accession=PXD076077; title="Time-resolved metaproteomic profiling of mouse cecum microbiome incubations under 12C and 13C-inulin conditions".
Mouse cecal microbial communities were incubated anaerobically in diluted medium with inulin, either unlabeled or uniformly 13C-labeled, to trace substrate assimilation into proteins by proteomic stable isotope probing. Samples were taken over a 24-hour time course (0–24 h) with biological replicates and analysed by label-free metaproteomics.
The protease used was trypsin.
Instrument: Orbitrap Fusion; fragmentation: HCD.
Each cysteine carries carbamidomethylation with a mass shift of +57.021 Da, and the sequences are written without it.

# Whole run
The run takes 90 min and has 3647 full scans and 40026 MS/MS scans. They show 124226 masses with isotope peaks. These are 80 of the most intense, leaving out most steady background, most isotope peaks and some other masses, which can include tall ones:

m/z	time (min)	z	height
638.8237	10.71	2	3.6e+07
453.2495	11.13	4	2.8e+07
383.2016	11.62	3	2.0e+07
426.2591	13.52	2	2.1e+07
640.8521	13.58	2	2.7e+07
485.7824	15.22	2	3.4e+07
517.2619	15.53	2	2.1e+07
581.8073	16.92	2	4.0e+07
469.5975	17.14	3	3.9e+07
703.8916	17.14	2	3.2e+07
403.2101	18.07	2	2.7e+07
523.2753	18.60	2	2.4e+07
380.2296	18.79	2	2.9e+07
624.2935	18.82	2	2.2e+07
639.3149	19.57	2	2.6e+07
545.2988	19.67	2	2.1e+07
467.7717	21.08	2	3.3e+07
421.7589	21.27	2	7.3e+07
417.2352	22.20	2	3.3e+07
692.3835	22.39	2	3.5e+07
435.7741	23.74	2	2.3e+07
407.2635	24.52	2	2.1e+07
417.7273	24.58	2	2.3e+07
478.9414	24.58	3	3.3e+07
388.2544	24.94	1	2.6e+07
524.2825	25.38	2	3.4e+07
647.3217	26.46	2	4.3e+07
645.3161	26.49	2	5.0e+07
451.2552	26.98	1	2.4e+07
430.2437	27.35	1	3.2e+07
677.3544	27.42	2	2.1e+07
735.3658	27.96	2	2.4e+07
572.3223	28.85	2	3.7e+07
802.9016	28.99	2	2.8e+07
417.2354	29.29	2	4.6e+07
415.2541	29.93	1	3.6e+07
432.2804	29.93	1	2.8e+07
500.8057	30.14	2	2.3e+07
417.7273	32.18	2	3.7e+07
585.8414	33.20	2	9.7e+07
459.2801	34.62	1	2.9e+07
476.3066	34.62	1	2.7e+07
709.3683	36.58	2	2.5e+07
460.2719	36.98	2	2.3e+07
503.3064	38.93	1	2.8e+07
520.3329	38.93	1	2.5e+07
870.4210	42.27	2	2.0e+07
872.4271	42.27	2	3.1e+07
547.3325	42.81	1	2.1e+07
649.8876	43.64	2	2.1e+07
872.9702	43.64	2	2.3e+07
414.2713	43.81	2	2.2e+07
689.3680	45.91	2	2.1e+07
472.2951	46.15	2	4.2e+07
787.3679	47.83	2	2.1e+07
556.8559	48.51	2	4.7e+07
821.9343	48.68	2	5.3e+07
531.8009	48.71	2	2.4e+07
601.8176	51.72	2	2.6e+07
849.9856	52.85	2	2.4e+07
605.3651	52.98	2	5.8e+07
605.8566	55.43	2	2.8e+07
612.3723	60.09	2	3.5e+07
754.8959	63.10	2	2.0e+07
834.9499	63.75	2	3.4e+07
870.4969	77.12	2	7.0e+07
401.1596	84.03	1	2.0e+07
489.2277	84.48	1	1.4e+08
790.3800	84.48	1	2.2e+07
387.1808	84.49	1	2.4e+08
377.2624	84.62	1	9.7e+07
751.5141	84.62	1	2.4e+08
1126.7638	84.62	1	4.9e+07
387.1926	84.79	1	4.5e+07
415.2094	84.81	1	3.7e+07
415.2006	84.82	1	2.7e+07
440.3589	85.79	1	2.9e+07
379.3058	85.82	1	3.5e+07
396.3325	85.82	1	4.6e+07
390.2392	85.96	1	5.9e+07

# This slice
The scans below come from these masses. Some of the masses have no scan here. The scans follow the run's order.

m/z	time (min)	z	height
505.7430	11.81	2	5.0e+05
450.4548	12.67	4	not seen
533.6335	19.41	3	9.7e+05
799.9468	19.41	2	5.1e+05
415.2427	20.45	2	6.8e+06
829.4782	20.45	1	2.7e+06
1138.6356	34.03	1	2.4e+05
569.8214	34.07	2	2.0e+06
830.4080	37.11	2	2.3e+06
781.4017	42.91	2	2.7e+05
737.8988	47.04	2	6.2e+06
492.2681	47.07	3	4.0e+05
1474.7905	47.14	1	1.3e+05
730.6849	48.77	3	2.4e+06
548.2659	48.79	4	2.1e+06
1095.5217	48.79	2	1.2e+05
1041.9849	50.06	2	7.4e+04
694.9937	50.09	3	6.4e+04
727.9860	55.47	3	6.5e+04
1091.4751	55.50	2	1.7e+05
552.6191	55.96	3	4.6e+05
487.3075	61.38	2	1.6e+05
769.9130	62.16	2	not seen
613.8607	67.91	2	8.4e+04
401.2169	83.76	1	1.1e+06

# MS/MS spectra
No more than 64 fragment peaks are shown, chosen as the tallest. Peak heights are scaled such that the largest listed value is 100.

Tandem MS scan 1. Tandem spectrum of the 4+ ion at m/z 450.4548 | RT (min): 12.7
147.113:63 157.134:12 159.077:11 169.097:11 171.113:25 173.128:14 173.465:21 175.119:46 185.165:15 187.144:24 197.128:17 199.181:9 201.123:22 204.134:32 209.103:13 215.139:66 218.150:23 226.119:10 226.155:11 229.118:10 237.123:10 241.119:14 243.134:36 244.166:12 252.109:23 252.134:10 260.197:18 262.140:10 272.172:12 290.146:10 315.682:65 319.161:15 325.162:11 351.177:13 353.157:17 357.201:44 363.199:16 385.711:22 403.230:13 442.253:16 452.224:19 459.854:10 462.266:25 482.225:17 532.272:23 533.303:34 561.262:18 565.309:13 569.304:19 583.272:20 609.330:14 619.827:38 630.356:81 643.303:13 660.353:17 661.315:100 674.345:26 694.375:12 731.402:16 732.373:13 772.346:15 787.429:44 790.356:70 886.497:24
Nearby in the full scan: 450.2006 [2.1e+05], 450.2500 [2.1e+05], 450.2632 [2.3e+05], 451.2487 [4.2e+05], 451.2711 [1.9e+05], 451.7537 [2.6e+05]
Labelled peaks: none
Possible sequences: no reliable match

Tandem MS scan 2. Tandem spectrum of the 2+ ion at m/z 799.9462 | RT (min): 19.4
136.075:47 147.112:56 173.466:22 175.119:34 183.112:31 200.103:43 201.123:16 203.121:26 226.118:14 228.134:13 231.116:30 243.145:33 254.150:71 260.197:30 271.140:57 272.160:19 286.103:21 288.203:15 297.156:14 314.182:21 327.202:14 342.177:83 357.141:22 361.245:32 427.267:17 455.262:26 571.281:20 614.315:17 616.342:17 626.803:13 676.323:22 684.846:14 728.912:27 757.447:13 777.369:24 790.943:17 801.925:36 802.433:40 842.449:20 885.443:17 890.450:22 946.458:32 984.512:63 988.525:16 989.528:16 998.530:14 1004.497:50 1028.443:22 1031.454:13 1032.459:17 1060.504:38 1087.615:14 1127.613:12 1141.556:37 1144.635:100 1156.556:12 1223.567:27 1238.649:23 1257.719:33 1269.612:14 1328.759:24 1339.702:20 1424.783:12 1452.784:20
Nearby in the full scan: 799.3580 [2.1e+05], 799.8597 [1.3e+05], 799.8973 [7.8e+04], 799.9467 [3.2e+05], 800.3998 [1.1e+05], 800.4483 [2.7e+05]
Labelled peaks: [(147.112, "y1"), (200.103, "b3"), (243.145, "a4"), (260.197, "y2"), (271.140, "b4"), (314.182, "a5"), (342.177, "b5"), (361.245, "y3"), (427.267, "a6"), (455.262, "b6"), (728.912, "y15^2"), (757.447, "y7"), (790.943, "p-H2O^2"), (842.449, "b10"), (1087.615, "y10"), (1127.613, "y11-NH3"), (1144.635, "y11"), (1238.649, "b14"), (1257.719, "y12"), (1328.759, "y13"), (1339.702, "b15"), (1424.783, "a16"), (1452.784, "b16")]
Possible sequences: {"AAGAAIGSSRPVAETLK": "99%"}

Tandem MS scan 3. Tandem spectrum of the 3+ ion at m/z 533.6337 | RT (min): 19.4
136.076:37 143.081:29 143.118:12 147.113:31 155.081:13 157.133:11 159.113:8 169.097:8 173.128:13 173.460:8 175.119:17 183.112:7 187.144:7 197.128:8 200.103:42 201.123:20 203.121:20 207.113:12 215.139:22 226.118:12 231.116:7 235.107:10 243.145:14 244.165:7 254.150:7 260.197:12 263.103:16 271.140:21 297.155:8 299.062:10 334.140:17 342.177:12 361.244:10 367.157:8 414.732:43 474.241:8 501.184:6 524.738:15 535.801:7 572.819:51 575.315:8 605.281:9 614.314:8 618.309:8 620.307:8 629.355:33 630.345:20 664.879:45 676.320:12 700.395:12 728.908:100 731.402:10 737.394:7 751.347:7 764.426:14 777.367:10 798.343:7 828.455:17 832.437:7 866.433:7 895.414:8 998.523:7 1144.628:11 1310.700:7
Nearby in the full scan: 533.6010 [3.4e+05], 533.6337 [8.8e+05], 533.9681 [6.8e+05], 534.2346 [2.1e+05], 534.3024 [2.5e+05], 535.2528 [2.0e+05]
Same neutral mass as scan 2, in a different charge state and at about the same time. The peaks in common include that scan's b3, b4, b5, y1, y2, y3, y11 and y15^2.
Labelled peaks: [(143.081, "b2"), (147.113, "y1"), (187.144, "internal TL-CO"), (197.128, "internal PV"), (200.103, "b3"), (215.139, "internal TL"), (243.145, "a4"), (260.197, "y2"), (271.140, "b4"), (342.177, "b5"), (361.244, "y3"), (572.819, "y11^2"), (629.355, "y12^2"), (664.879, "y13^2"), (700.395, "y14^2"), (728.908, "y15^2"), (764.426, "y16^2"), (1144.628, "y11")]
Possible sequences: {"AAGAAIGSSRPVAETLK": "99%"}

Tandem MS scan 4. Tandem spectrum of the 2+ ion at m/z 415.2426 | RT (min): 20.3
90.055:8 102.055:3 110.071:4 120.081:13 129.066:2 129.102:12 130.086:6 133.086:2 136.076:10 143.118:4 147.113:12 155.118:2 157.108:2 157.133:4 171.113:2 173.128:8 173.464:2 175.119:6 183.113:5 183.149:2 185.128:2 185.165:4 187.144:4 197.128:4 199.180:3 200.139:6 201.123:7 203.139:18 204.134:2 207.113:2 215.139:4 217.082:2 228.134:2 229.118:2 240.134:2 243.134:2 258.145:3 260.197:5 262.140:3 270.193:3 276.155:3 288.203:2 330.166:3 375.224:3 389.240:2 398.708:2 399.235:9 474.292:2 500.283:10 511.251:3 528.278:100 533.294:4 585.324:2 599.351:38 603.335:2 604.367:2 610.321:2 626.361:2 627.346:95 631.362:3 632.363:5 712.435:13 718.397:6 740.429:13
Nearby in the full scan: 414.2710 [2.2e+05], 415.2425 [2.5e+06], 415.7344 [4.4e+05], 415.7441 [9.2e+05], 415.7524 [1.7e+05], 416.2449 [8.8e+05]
Labelled peaks: [(90.055, "y1"), (102.055, "immonium E"), (185.128, "y2-H2O"), (201.123, "internal EV-CO"), (203.139, "y2"), (215.139, "internal IE-CO"), (229.118, "internal EV"), (243.134, "internal IE"), (270.193, "b2"), (399.235, "b3"), (500.283, "a4"), (511.251, "b4-NH3"), (528.278, "b4"), (599.351, "a5"), (610.321, "b5-NH3"), (627.346, "b5"), (712.435, "a6"), (740.429, "b6")]
Possible sequences: {"RIEEVLA": "99%"}

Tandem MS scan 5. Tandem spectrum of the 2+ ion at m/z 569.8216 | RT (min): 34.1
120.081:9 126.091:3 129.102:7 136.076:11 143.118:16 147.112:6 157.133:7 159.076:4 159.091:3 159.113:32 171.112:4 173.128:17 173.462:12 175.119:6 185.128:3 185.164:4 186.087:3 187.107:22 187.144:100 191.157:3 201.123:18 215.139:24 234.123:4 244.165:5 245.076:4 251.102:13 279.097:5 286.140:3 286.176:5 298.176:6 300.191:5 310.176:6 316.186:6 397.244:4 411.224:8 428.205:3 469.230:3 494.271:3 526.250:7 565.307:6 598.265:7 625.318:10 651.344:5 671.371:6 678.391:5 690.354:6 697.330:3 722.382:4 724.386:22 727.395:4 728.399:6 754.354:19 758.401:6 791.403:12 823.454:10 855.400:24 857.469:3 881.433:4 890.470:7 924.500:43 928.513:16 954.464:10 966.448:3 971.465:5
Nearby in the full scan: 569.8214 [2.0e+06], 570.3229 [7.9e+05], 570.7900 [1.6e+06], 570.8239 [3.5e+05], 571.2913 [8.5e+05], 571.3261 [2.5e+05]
Labelled peaks: [(129.102, "y1-H2O"), (136.076, "immonium Y"), (147.112, "y1"), (173.128, "internal TV-CO"), (187.144, "a2"), (201.123, "internal TV"), (215.139, "b2"), (298.176, "b3-H2O"), (300.191, "internal TVV"), (310.176, "y2"), (316.186, "b3"), (397.244, "b4-H2O"), (411.224, "y3"), (526.250, "y4"), (625.318, "y5"), (724.386, "y6"), (823.454, "y7"), (924.500, "y8")]
Possible sequences: {"TITVVVDTYK": "99%"}
Likely also present: SVVTGVEM[Oxidation]FR (2+), giving y1 175.119, b2 187.107, b3 286.176, y4 598.265, y5 697.330, y6 754.354, y7 855.400, y8 954.464

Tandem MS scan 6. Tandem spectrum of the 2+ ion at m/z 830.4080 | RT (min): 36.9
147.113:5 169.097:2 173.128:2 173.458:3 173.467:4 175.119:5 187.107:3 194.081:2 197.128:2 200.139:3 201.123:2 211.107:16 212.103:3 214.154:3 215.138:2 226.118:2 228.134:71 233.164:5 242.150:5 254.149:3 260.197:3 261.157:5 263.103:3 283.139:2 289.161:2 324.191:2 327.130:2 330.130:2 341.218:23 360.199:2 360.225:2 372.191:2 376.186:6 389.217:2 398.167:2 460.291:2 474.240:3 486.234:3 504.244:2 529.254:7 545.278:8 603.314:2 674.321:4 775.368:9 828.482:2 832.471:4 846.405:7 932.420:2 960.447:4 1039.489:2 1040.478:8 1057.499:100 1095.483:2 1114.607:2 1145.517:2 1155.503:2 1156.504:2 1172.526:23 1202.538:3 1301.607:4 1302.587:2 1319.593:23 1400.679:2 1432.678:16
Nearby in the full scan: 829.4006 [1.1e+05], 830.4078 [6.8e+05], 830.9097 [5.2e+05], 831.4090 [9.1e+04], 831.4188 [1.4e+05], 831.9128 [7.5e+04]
Labelled peaks: [(175.119, "y1"), (200.139, "a2"), (211.107, "b2-NH3"), (212.103, "internal PN"), (214.154, "internal QL-CO"), (228.134, "b2"), (242.150, "internal QL"), (263.103, "internal FD"), (283.139, "internal PNA"), (289.161, "y2"), (324.191, "b3-NH3"), (327.130, "internal DPN"), (341.218, "b3"), (360.199, "y3"), (376.186, "internal LFD"), (389.217, "internal QLF"), (398.167, "internal DPNA"), (474.240, "y4"), (504.244, "internal QLFD"), (529.254, "y10^2"), (545.278, "y5"), (603.314, "b5"), (674.321, "y6"), (775.368, "y7"), (846.405, "y8"), (960.447, "y9"), (1039.489, "y10-H2O"), (1040.478, "y10-NH3"), (1057.499, "y10"), (1155.503, "y11-NH3"), (1156.504, "y11-NH3 isotope"), (1172.526, "y11"), (1319.593, "y12"), (1432.678, "y13")]
Possible sequences: {"VQLFDPNATEANANR": "99%"}
Likely also present: REDWEQSTLGVVNK (2+), giving y1 147.113, y2 261.157, y3 360.225, b9 1145.517, b10 1202.538, b11 1301.607, b12 1400.679

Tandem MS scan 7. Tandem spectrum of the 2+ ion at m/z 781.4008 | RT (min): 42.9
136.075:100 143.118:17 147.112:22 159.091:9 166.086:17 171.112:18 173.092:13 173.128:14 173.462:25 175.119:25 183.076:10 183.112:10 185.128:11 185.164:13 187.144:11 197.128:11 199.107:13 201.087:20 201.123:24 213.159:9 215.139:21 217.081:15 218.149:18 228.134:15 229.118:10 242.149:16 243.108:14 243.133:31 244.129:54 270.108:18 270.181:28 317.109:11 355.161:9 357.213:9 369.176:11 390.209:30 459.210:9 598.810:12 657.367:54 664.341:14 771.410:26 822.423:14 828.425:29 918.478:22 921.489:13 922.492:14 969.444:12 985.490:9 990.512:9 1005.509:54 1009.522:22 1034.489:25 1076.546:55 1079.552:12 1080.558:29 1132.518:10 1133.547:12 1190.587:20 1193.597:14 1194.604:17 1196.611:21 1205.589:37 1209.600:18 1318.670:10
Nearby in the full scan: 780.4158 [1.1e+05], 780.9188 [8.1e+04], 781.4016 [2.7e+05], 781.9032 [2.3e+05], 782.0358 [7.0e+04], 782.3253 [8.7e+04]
Labelled peaks: [(175.119, "y1"), (244.129, "b3"), (270.181, "internal GVL"), (357.213, "b4"), (390.209, "y3"), (657.367, "y6"), (771.410, "y7"), (918.478, "y8"), (1005.509, "y9"), (1076.546, "y10"), (1205.589, "y11"), (1318.670, "y12")]
Possible sequences: {"SGVLEASFNPAVTNR": "99%"}

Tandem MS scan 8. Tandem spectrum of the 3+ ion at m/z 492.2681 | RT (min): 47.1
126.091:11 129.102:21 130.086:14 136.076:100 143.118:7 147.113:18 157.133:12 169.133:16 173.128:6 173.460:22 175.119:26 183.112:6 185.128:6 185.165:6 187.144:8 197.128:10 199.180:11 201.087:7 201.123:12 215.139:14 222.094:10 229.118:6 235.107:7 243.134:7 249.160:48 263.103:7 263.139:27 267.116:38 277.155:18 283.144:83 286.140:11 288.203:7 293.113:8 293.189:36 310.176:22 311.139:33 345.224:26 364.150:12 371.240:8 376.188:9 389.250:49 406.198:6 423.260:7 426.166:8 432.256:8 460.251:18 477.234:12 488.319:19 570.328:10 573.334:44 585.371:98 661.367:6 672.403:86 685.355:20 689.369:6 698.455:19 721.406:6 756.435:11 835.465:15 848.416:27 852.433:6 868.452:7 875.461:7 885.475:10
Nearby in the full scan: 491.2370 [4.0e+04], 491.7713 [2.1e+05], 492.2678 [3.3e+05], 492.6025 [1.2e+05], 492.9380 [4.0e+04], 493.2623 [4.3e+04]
Labelled peaks: [(136.076, "immonium Y"), (175.119, "y1"), (249.160, "a2"), (277.155, "b2"), (288.203, "y2"), (293.189, "y5^2"), (364.150, "internal YEA"), (371.240, "y3-H2O"), (389.250, "y3"), (406.198, "b3"), (477.234, "b4"), (488.319, "y4"), (585.371, "y5"), (756.435, "y7"), (868.452, "y8-NH3"), (885.475, "y8")]
Possible sequences: {"LYEALEGNPVTIR": "99%"}

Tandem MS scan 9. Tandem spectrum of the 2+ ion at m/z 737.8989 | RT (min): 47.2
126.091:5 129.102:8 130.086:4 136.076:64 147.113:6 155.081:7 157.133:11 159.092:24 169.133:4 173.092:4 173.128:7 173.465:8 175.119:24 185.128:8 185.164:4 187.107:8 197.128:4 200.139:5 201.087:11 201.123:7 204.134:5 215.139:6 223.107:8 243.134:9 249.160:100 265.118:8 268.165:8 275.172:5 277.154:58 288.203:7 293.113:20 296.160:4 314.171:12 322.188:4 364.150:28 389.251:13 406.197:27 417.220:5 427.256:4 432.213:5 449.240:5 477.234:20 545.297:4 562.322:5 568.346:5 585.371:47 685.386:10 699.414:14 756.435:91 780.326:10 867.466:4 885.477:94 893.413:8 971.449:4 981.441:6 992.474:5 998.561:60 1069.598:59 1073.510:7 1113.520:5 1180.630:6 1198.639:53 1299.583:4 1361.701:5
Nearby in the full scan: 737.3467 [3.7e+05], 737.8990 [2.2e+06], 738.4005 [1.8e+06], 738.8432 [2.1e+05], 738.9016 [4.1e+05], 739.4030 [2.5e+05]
The same neutral mass as scan 8, at another charge and at about the same time. The peaks in common include scan 8's b3, b4, y1, y2, y3, y5, y7 and y8.
Labelled peaks: [(136.076, "immonium Y"), (157.133, "internal AL-CO"), (169.133, "internal PV-CO"), (173.092, "internal EA-CO"), (173.128, "internal VT-CO"), (175.119, "y1"), (185.128, "internal AL"), (197.128, "internal PV"), (201.087, "internal EA"), (201.123, "internal VT"), (215.139, "internal TI"), (243.134, "internal LE"), (249.160, "a2"), (265.118, "internal YE-CO"), (277.154, "b2"), (288.203, "y2"), (293.113, "internal YE"), (296.160, "internal EAL-H2O"), (314.171, "internal EAL"), (364.150, "internal YEA"), (389.251, "y3"), (406.197, "b3"), (449.240, "a4"), (477.234, "b4"), (568.346, "y5-NH3"), (585.371, "y5"), (699.414, "y6"), (756.435, "y7"), (867.466, "y8-H2O"), (885.477, "y8"), (998.561, "y9"), (1069.598, "y10"), (1180.630, "y11-H2O"), (1198.639, "y11"), (1361.701, "y12")]
Possible sequences: {"LYEALEGNPVTIR": "99%"}

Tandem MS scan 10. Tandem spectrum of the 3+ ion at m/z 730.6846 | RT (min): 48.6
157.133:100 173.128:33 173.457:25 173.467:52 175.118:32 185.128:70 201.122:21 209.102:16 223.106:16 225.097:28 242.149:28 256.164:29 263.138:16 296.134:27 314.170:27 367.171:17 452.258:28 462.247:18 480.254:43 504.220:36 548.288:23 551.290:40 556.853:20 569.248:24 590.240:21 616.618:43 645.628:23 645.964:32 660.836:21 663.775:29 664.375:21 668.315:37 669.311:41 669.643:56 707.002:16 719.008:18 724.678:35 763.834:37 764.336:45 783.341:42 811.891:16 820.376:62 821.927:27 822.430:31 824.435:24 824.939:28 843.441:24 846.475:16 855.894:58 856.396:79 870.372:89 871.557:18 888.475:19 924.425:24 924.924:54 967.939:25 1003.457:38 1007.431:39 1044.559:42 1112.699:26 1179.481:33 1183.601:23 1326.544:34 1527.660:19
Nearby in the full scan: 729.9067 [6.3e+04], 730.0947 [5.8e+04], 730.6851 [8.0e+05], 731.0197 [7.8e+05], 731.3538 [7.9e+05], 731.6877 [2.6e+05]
Labelled peaks: [(157.133, "a2"), (173.128, "internal LS-CO"), (175.118, "y1"), (185.128, "b2"), (201.122, "internal LS"), (209.102, "internal HA"), (225.097, "internal SH"), (256.164, "b3"), (263.138, "internal VY"), (296.134, "internal ASH"), (367.171, "internal ASHA"), (452.258, "a5"), (462.247, "b5-H2O"), (480.254, "b5"), (504.220, "y8^2"), (551.290, "b6"), (569.248, "y4"), (590.240, "y10^2"), (645.628, "y17^3"), (645.964, "y17^3 isotope"), (660.836, "b13^2"), (663.775, "y11^2"), (664.375, "b7"), (668.315, "y5"), (669.311, "y18^3"), (669.643, "y18^3 isotope"), (707.002, "y19^3"), (724.678, "p-H2O^3"), (763.834, "y13^2"), (764.336, "y13^2 isotope"), (783.341, "y6"), (820.376, "y14^2"), (846.475, "b9-H2O"), (855.894, "y15^2"), (856.396, "y15^2 isotope"), (870.372, "y7"), (924.425, "y16^2"), (967.939, "y17^2"), (1003.457, "y18^2"), (1007.431, "y8"), (1179.481, "y10"), (1183.601, "b12"), (1326.544, "y11")]
Possible sequences: {"AIASHALSIFGDHSDVYACR": "99%"}

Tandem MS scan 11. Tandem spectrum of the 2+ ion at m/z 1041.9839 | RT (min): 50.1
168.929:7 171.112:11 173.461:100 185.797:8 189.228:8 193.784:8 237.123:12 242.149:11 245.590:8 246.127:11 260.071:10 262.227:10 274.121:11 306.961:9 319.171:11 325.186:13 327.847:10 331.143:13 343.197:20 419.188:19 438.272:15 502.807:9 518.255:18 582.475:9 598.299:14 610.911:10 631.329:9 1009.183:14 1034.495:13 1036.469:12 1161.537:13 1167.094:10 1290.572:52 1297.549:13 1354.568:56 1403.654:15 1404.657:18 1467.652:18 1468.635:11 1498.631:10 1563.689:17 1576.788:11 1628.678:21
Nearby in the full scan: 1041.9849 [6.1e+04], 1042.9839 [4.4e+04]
Labelled peaks: [(171.112, "b2"), (242.149, "b3"), (325.186, "b4-H2O"), (331.143, "internal CIG"), (343.197, "b4"), (419.188, "y3"), (438.272, "b5-H2O"), (518.255, "y4"), (598.299, "b6-H2O"), (1036.469, "y9"), (1290.572, "y13-CH4SO"), (1297.549, "y12"), (1354.568, "y13"), (1403.654, "y14-CH4SO"), (1404.657, "y14-CH4SO isotope"), (1467.652, "y14"), (1563.689, "y15-CH4SO")]
Possible sequences: {"GLATLCIGGGM[Oxidation]GCSTIVERD": "99%"}

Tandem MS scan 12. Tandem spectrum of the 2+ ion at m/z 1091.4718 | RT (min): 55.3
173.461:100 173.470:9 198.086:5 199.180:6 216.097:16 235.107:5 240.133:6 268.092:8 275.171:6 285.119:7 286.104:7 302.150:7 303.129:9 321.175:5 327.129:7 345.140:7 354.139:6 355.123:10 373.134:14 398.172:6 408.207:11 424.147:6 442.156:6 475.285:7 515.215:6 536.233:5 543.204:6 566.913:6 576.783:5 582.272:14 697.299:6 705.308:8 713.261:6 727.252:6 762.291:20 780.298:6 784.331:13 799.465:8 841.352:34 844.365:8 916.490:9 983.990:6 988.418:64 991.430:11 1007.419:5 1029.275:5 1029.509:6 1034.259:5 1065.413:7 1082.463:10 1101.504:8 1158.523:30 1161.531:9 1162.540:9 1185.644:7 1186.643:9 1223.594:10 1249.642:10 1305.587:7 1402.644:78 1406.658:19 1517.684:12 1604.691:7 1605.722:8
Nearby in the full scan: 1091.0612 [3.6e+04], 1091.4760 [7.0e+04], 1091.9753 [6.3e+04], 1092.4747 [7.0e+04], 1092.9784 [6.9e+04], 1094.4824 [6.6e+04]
Labelled peaks: [(198.086, "b2-H2O"), (216.097, "b2"), (285.119, "b3-H2O"), (286.104, "b3-NH3"), (302.150, "internal PFG"), (303.129, "b3"), (321.175, "y3"), (373.134, "b4-NH3"), (408.207, "y4"), (582.272, "y6"), (697.299, "y7"), (762.291, "b8-H2O"), (780.298, "b8"), (784.331, "y8"), (841.352, "y9"), (988.418, "y10"), (1082.463, "p-H2O^2"), (1101.504, "y11"), (1158.523, "y12"), (1305.587, "y13"), (1402.644, "y14"), (1517.684, "y15"), (1604.691, "y16")]
Possible sequences: {"QSSSSTSDPFGIFGSDSSSSSK": "99%"}

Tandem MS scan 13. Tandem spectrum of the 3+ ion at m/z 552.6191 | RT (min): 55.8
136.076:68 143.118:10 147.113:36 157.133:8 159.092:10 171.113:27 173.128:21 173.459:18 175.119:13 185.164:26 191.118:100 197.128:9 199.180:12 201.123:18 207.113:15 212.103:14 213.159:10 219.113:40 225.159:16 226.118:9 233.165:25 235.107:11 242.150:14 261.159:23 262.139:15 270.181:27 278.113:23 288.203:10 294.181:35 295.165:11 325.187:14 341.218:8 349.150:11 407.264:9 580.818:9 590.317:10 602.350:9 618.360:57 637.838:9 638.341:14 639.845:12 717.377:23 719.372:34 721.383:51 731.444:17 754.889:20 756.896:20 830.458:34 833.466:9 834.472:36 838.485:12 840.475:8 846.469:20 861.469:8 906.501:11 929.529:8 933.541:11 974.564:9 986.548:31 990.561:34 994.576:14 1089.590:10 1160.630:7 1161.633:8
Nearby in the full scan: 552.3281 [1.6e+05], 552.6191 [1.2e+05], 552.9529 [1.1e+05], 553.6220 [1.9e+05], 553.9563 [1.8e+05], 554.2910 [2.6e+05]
Labelled peaks: [(136.076, "immonium Y"), (147.113, "y1"), (191.118, "a2"), (219.113, "b2"), (261.159, "y4^2"), (294.181, "y2"), (325.187, "internal LPN"), (349.150, "internal AYN"), (407.264, "y3"), (580.818, "y10^2"), (618.360, "y5"), (637.838, "y11^2"), (719.372, "y12^2"), (731.444, "y6"), (754.889, "y13^2"), (846.469, "y7"), (974.564, "y8"), (1089.590, "y9"), (1160.630, "y10"), (1161.633, "y10 isotope")]
Possible sequences: {"FAYNADKDLPNLFK": "99%"}

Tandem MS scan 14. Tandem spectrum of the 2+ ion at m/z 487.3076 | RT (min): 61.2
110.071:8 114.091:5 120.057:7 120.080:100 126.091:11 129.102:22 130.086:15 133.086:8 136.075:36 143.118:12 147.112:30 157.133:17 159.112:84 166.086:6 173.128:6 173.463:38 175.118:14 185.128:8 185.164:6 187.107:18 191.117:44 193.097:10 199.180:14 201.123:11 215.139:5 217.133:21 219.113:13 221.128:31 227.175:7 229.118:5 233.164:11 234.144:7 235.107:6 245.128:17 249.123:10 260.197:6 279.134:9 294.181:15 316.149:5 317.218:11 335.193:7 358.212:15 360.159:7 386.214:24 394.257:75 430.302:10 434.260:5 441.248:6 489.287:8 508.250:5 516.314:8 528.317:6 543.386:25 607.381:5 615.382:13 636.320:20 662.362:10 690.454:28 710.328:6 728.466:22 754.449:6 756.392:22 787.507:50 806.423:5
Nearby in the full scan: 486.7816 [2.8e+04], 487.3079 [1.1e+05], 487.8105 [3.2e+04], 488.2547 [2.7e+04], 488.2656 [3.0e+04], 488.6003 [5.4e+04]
Labelled peaks: [(120.080, "immonium F"), (129.102, "y1-H2O"), (130.086, "y1-NH3"), (147.112, "y1"), (159.112, "a2"), (187.107, "b2"), (199.180, "internal LI-CO"), (217.133, "internal PF-CO"), (227.175, "internal LI"), (245.128, "internal PF"), (260.197, "y2"), (317.218, "y3"), (358.212, "internal PFL"), (394.257, "y7^2"), (430.302, "y4"), (528.317, "internal PFLIG"), (543.386, "y5"), (690.454, "y6"), (787.507, "y7")]
Possible sequences: {"SVPFLIGLK": "99%"}

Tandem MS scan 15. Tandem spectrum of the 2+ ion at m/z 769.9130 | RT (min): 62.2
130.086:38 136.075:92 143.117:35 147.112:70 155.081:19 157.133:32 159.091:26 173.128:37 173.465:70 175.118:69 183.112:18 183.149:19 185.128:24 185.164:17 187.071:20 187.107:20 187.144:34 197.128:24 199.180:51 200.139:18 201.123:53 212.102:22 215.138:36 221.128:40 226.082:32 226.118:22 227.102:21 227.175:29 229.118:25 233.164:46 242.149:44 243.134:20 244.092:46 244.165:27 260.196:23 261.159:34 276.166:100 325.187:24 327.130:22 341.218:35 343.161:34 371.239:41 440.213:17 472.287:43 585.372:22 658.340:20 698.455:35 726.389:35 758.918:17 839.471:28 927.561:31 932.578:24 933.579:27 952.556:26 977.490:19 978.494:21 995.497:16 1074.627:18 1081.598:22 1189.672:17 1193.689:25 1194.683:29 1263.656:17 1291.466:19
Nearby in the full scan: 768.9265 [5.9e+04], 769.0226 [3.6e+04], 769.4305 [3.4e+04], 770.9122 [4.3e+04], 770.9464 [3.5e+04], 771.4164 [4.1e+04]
Labelled peaks: [(175.118, "y1"), (226.082, "b3-H2O"), (244.092, "b3"), (276.166, "y2"), (327.130, "b4-H2O"), (440.213, "b5-H2O"), (726.389, "y6"), (839.471, "y7"), (952.556, "y8"), (1081.598, "y9"), (1194.683, "y10"), (1263.656, "b12")]
Possible sequences: {"N[Deamidated]GATLEILHVVDTR": "95%"}

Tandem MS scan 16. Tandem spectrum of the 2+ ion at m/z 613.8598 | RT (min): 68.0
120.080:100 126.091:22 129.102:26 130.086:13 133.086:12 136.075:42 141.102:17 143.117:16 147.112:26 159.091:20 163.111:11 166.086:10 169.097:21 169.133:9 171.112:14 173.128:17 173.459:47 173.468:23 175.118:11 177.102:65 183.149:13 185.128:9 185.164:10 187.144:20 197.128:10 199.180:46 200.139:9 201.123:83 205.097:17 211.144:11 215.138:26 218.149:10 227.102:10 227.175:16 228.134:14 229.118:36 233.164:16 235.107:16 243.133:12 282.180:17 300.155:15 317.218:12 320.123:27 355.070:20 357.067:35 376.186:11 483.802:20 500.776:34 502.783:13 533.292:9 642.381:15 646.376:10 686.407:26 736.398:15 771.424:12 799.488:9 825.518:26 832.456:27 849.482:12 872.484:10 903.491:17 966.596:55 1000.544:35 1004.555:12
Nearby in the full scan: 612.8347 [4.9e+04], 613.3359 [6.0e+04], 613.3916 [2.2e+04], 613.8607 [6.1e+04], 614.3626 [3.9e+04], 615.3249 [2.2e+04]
Labelled peaks: [(129.102, "y1-H2O"), (130.086, "y1-NH3"), (147.112, "y1"), (159.091, "immonium W"), (199.180, "a2"), (227.175, "b2"), (317.218, "y3"), (500.776, "y9^2"), (533.292, "y5"), (646.376, "y6"), (832.456, "y7"), (903.491, "y8"), (1000.544, "y9")]
Possible sequences: {"IIPAWLTDGLK": "99%"}

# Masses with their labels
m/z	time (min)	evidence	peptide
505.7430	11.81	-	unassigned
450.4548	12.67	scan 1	unassigned
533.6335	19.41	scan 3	AAGAAIGSSRPVAETLK
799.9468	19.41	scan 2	AAGAAIGSSRPVAETLK
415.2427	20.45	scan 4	RIEEVLA
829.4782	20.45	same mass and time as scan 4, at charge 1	RIEEVLA
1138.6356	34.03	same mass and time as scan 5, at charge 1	TITVVVDTYK
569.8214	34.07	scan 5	TITVVVDTYK
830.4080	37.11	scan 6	VQLFDPNATEANANR
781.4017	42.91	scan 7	SGVLEASFNPAVTNR
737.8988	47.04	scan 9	LYEALEGNPVTIR
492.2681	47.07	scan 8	LYEALEGNPVTIR
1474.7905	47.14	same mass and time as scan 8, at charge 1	LYEALEGNPVTIR
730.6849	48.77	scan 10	AIASHALSIFGDHSDVYACR
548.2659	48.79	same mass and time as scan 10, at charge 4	AIASHALSIFGDHSDVYACR
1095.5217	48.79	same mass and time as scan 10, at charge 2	AIASHALSIFGDHSDVYACR
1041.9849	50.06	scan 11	GLATLCIGGGM[Oxidation]GCSTIVERD
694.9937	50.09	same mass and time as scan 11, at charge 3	GLATLCIGGGM[Oxidation]GCSTIVERD
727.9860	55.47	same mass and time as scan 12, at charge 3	QSSSSTSDPFGIFGSDSSSSSK
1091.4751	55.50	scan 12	QSSSSTSDPFGIFGSDSSSSSK
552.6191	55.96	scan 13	FAYNADKDLPNLFK
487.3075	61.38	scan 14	SVPFLIGLK
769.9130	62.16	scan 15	N[Deamidated]GATLEILHVVDTR
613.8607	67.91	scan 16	IIPAWLTDGLK
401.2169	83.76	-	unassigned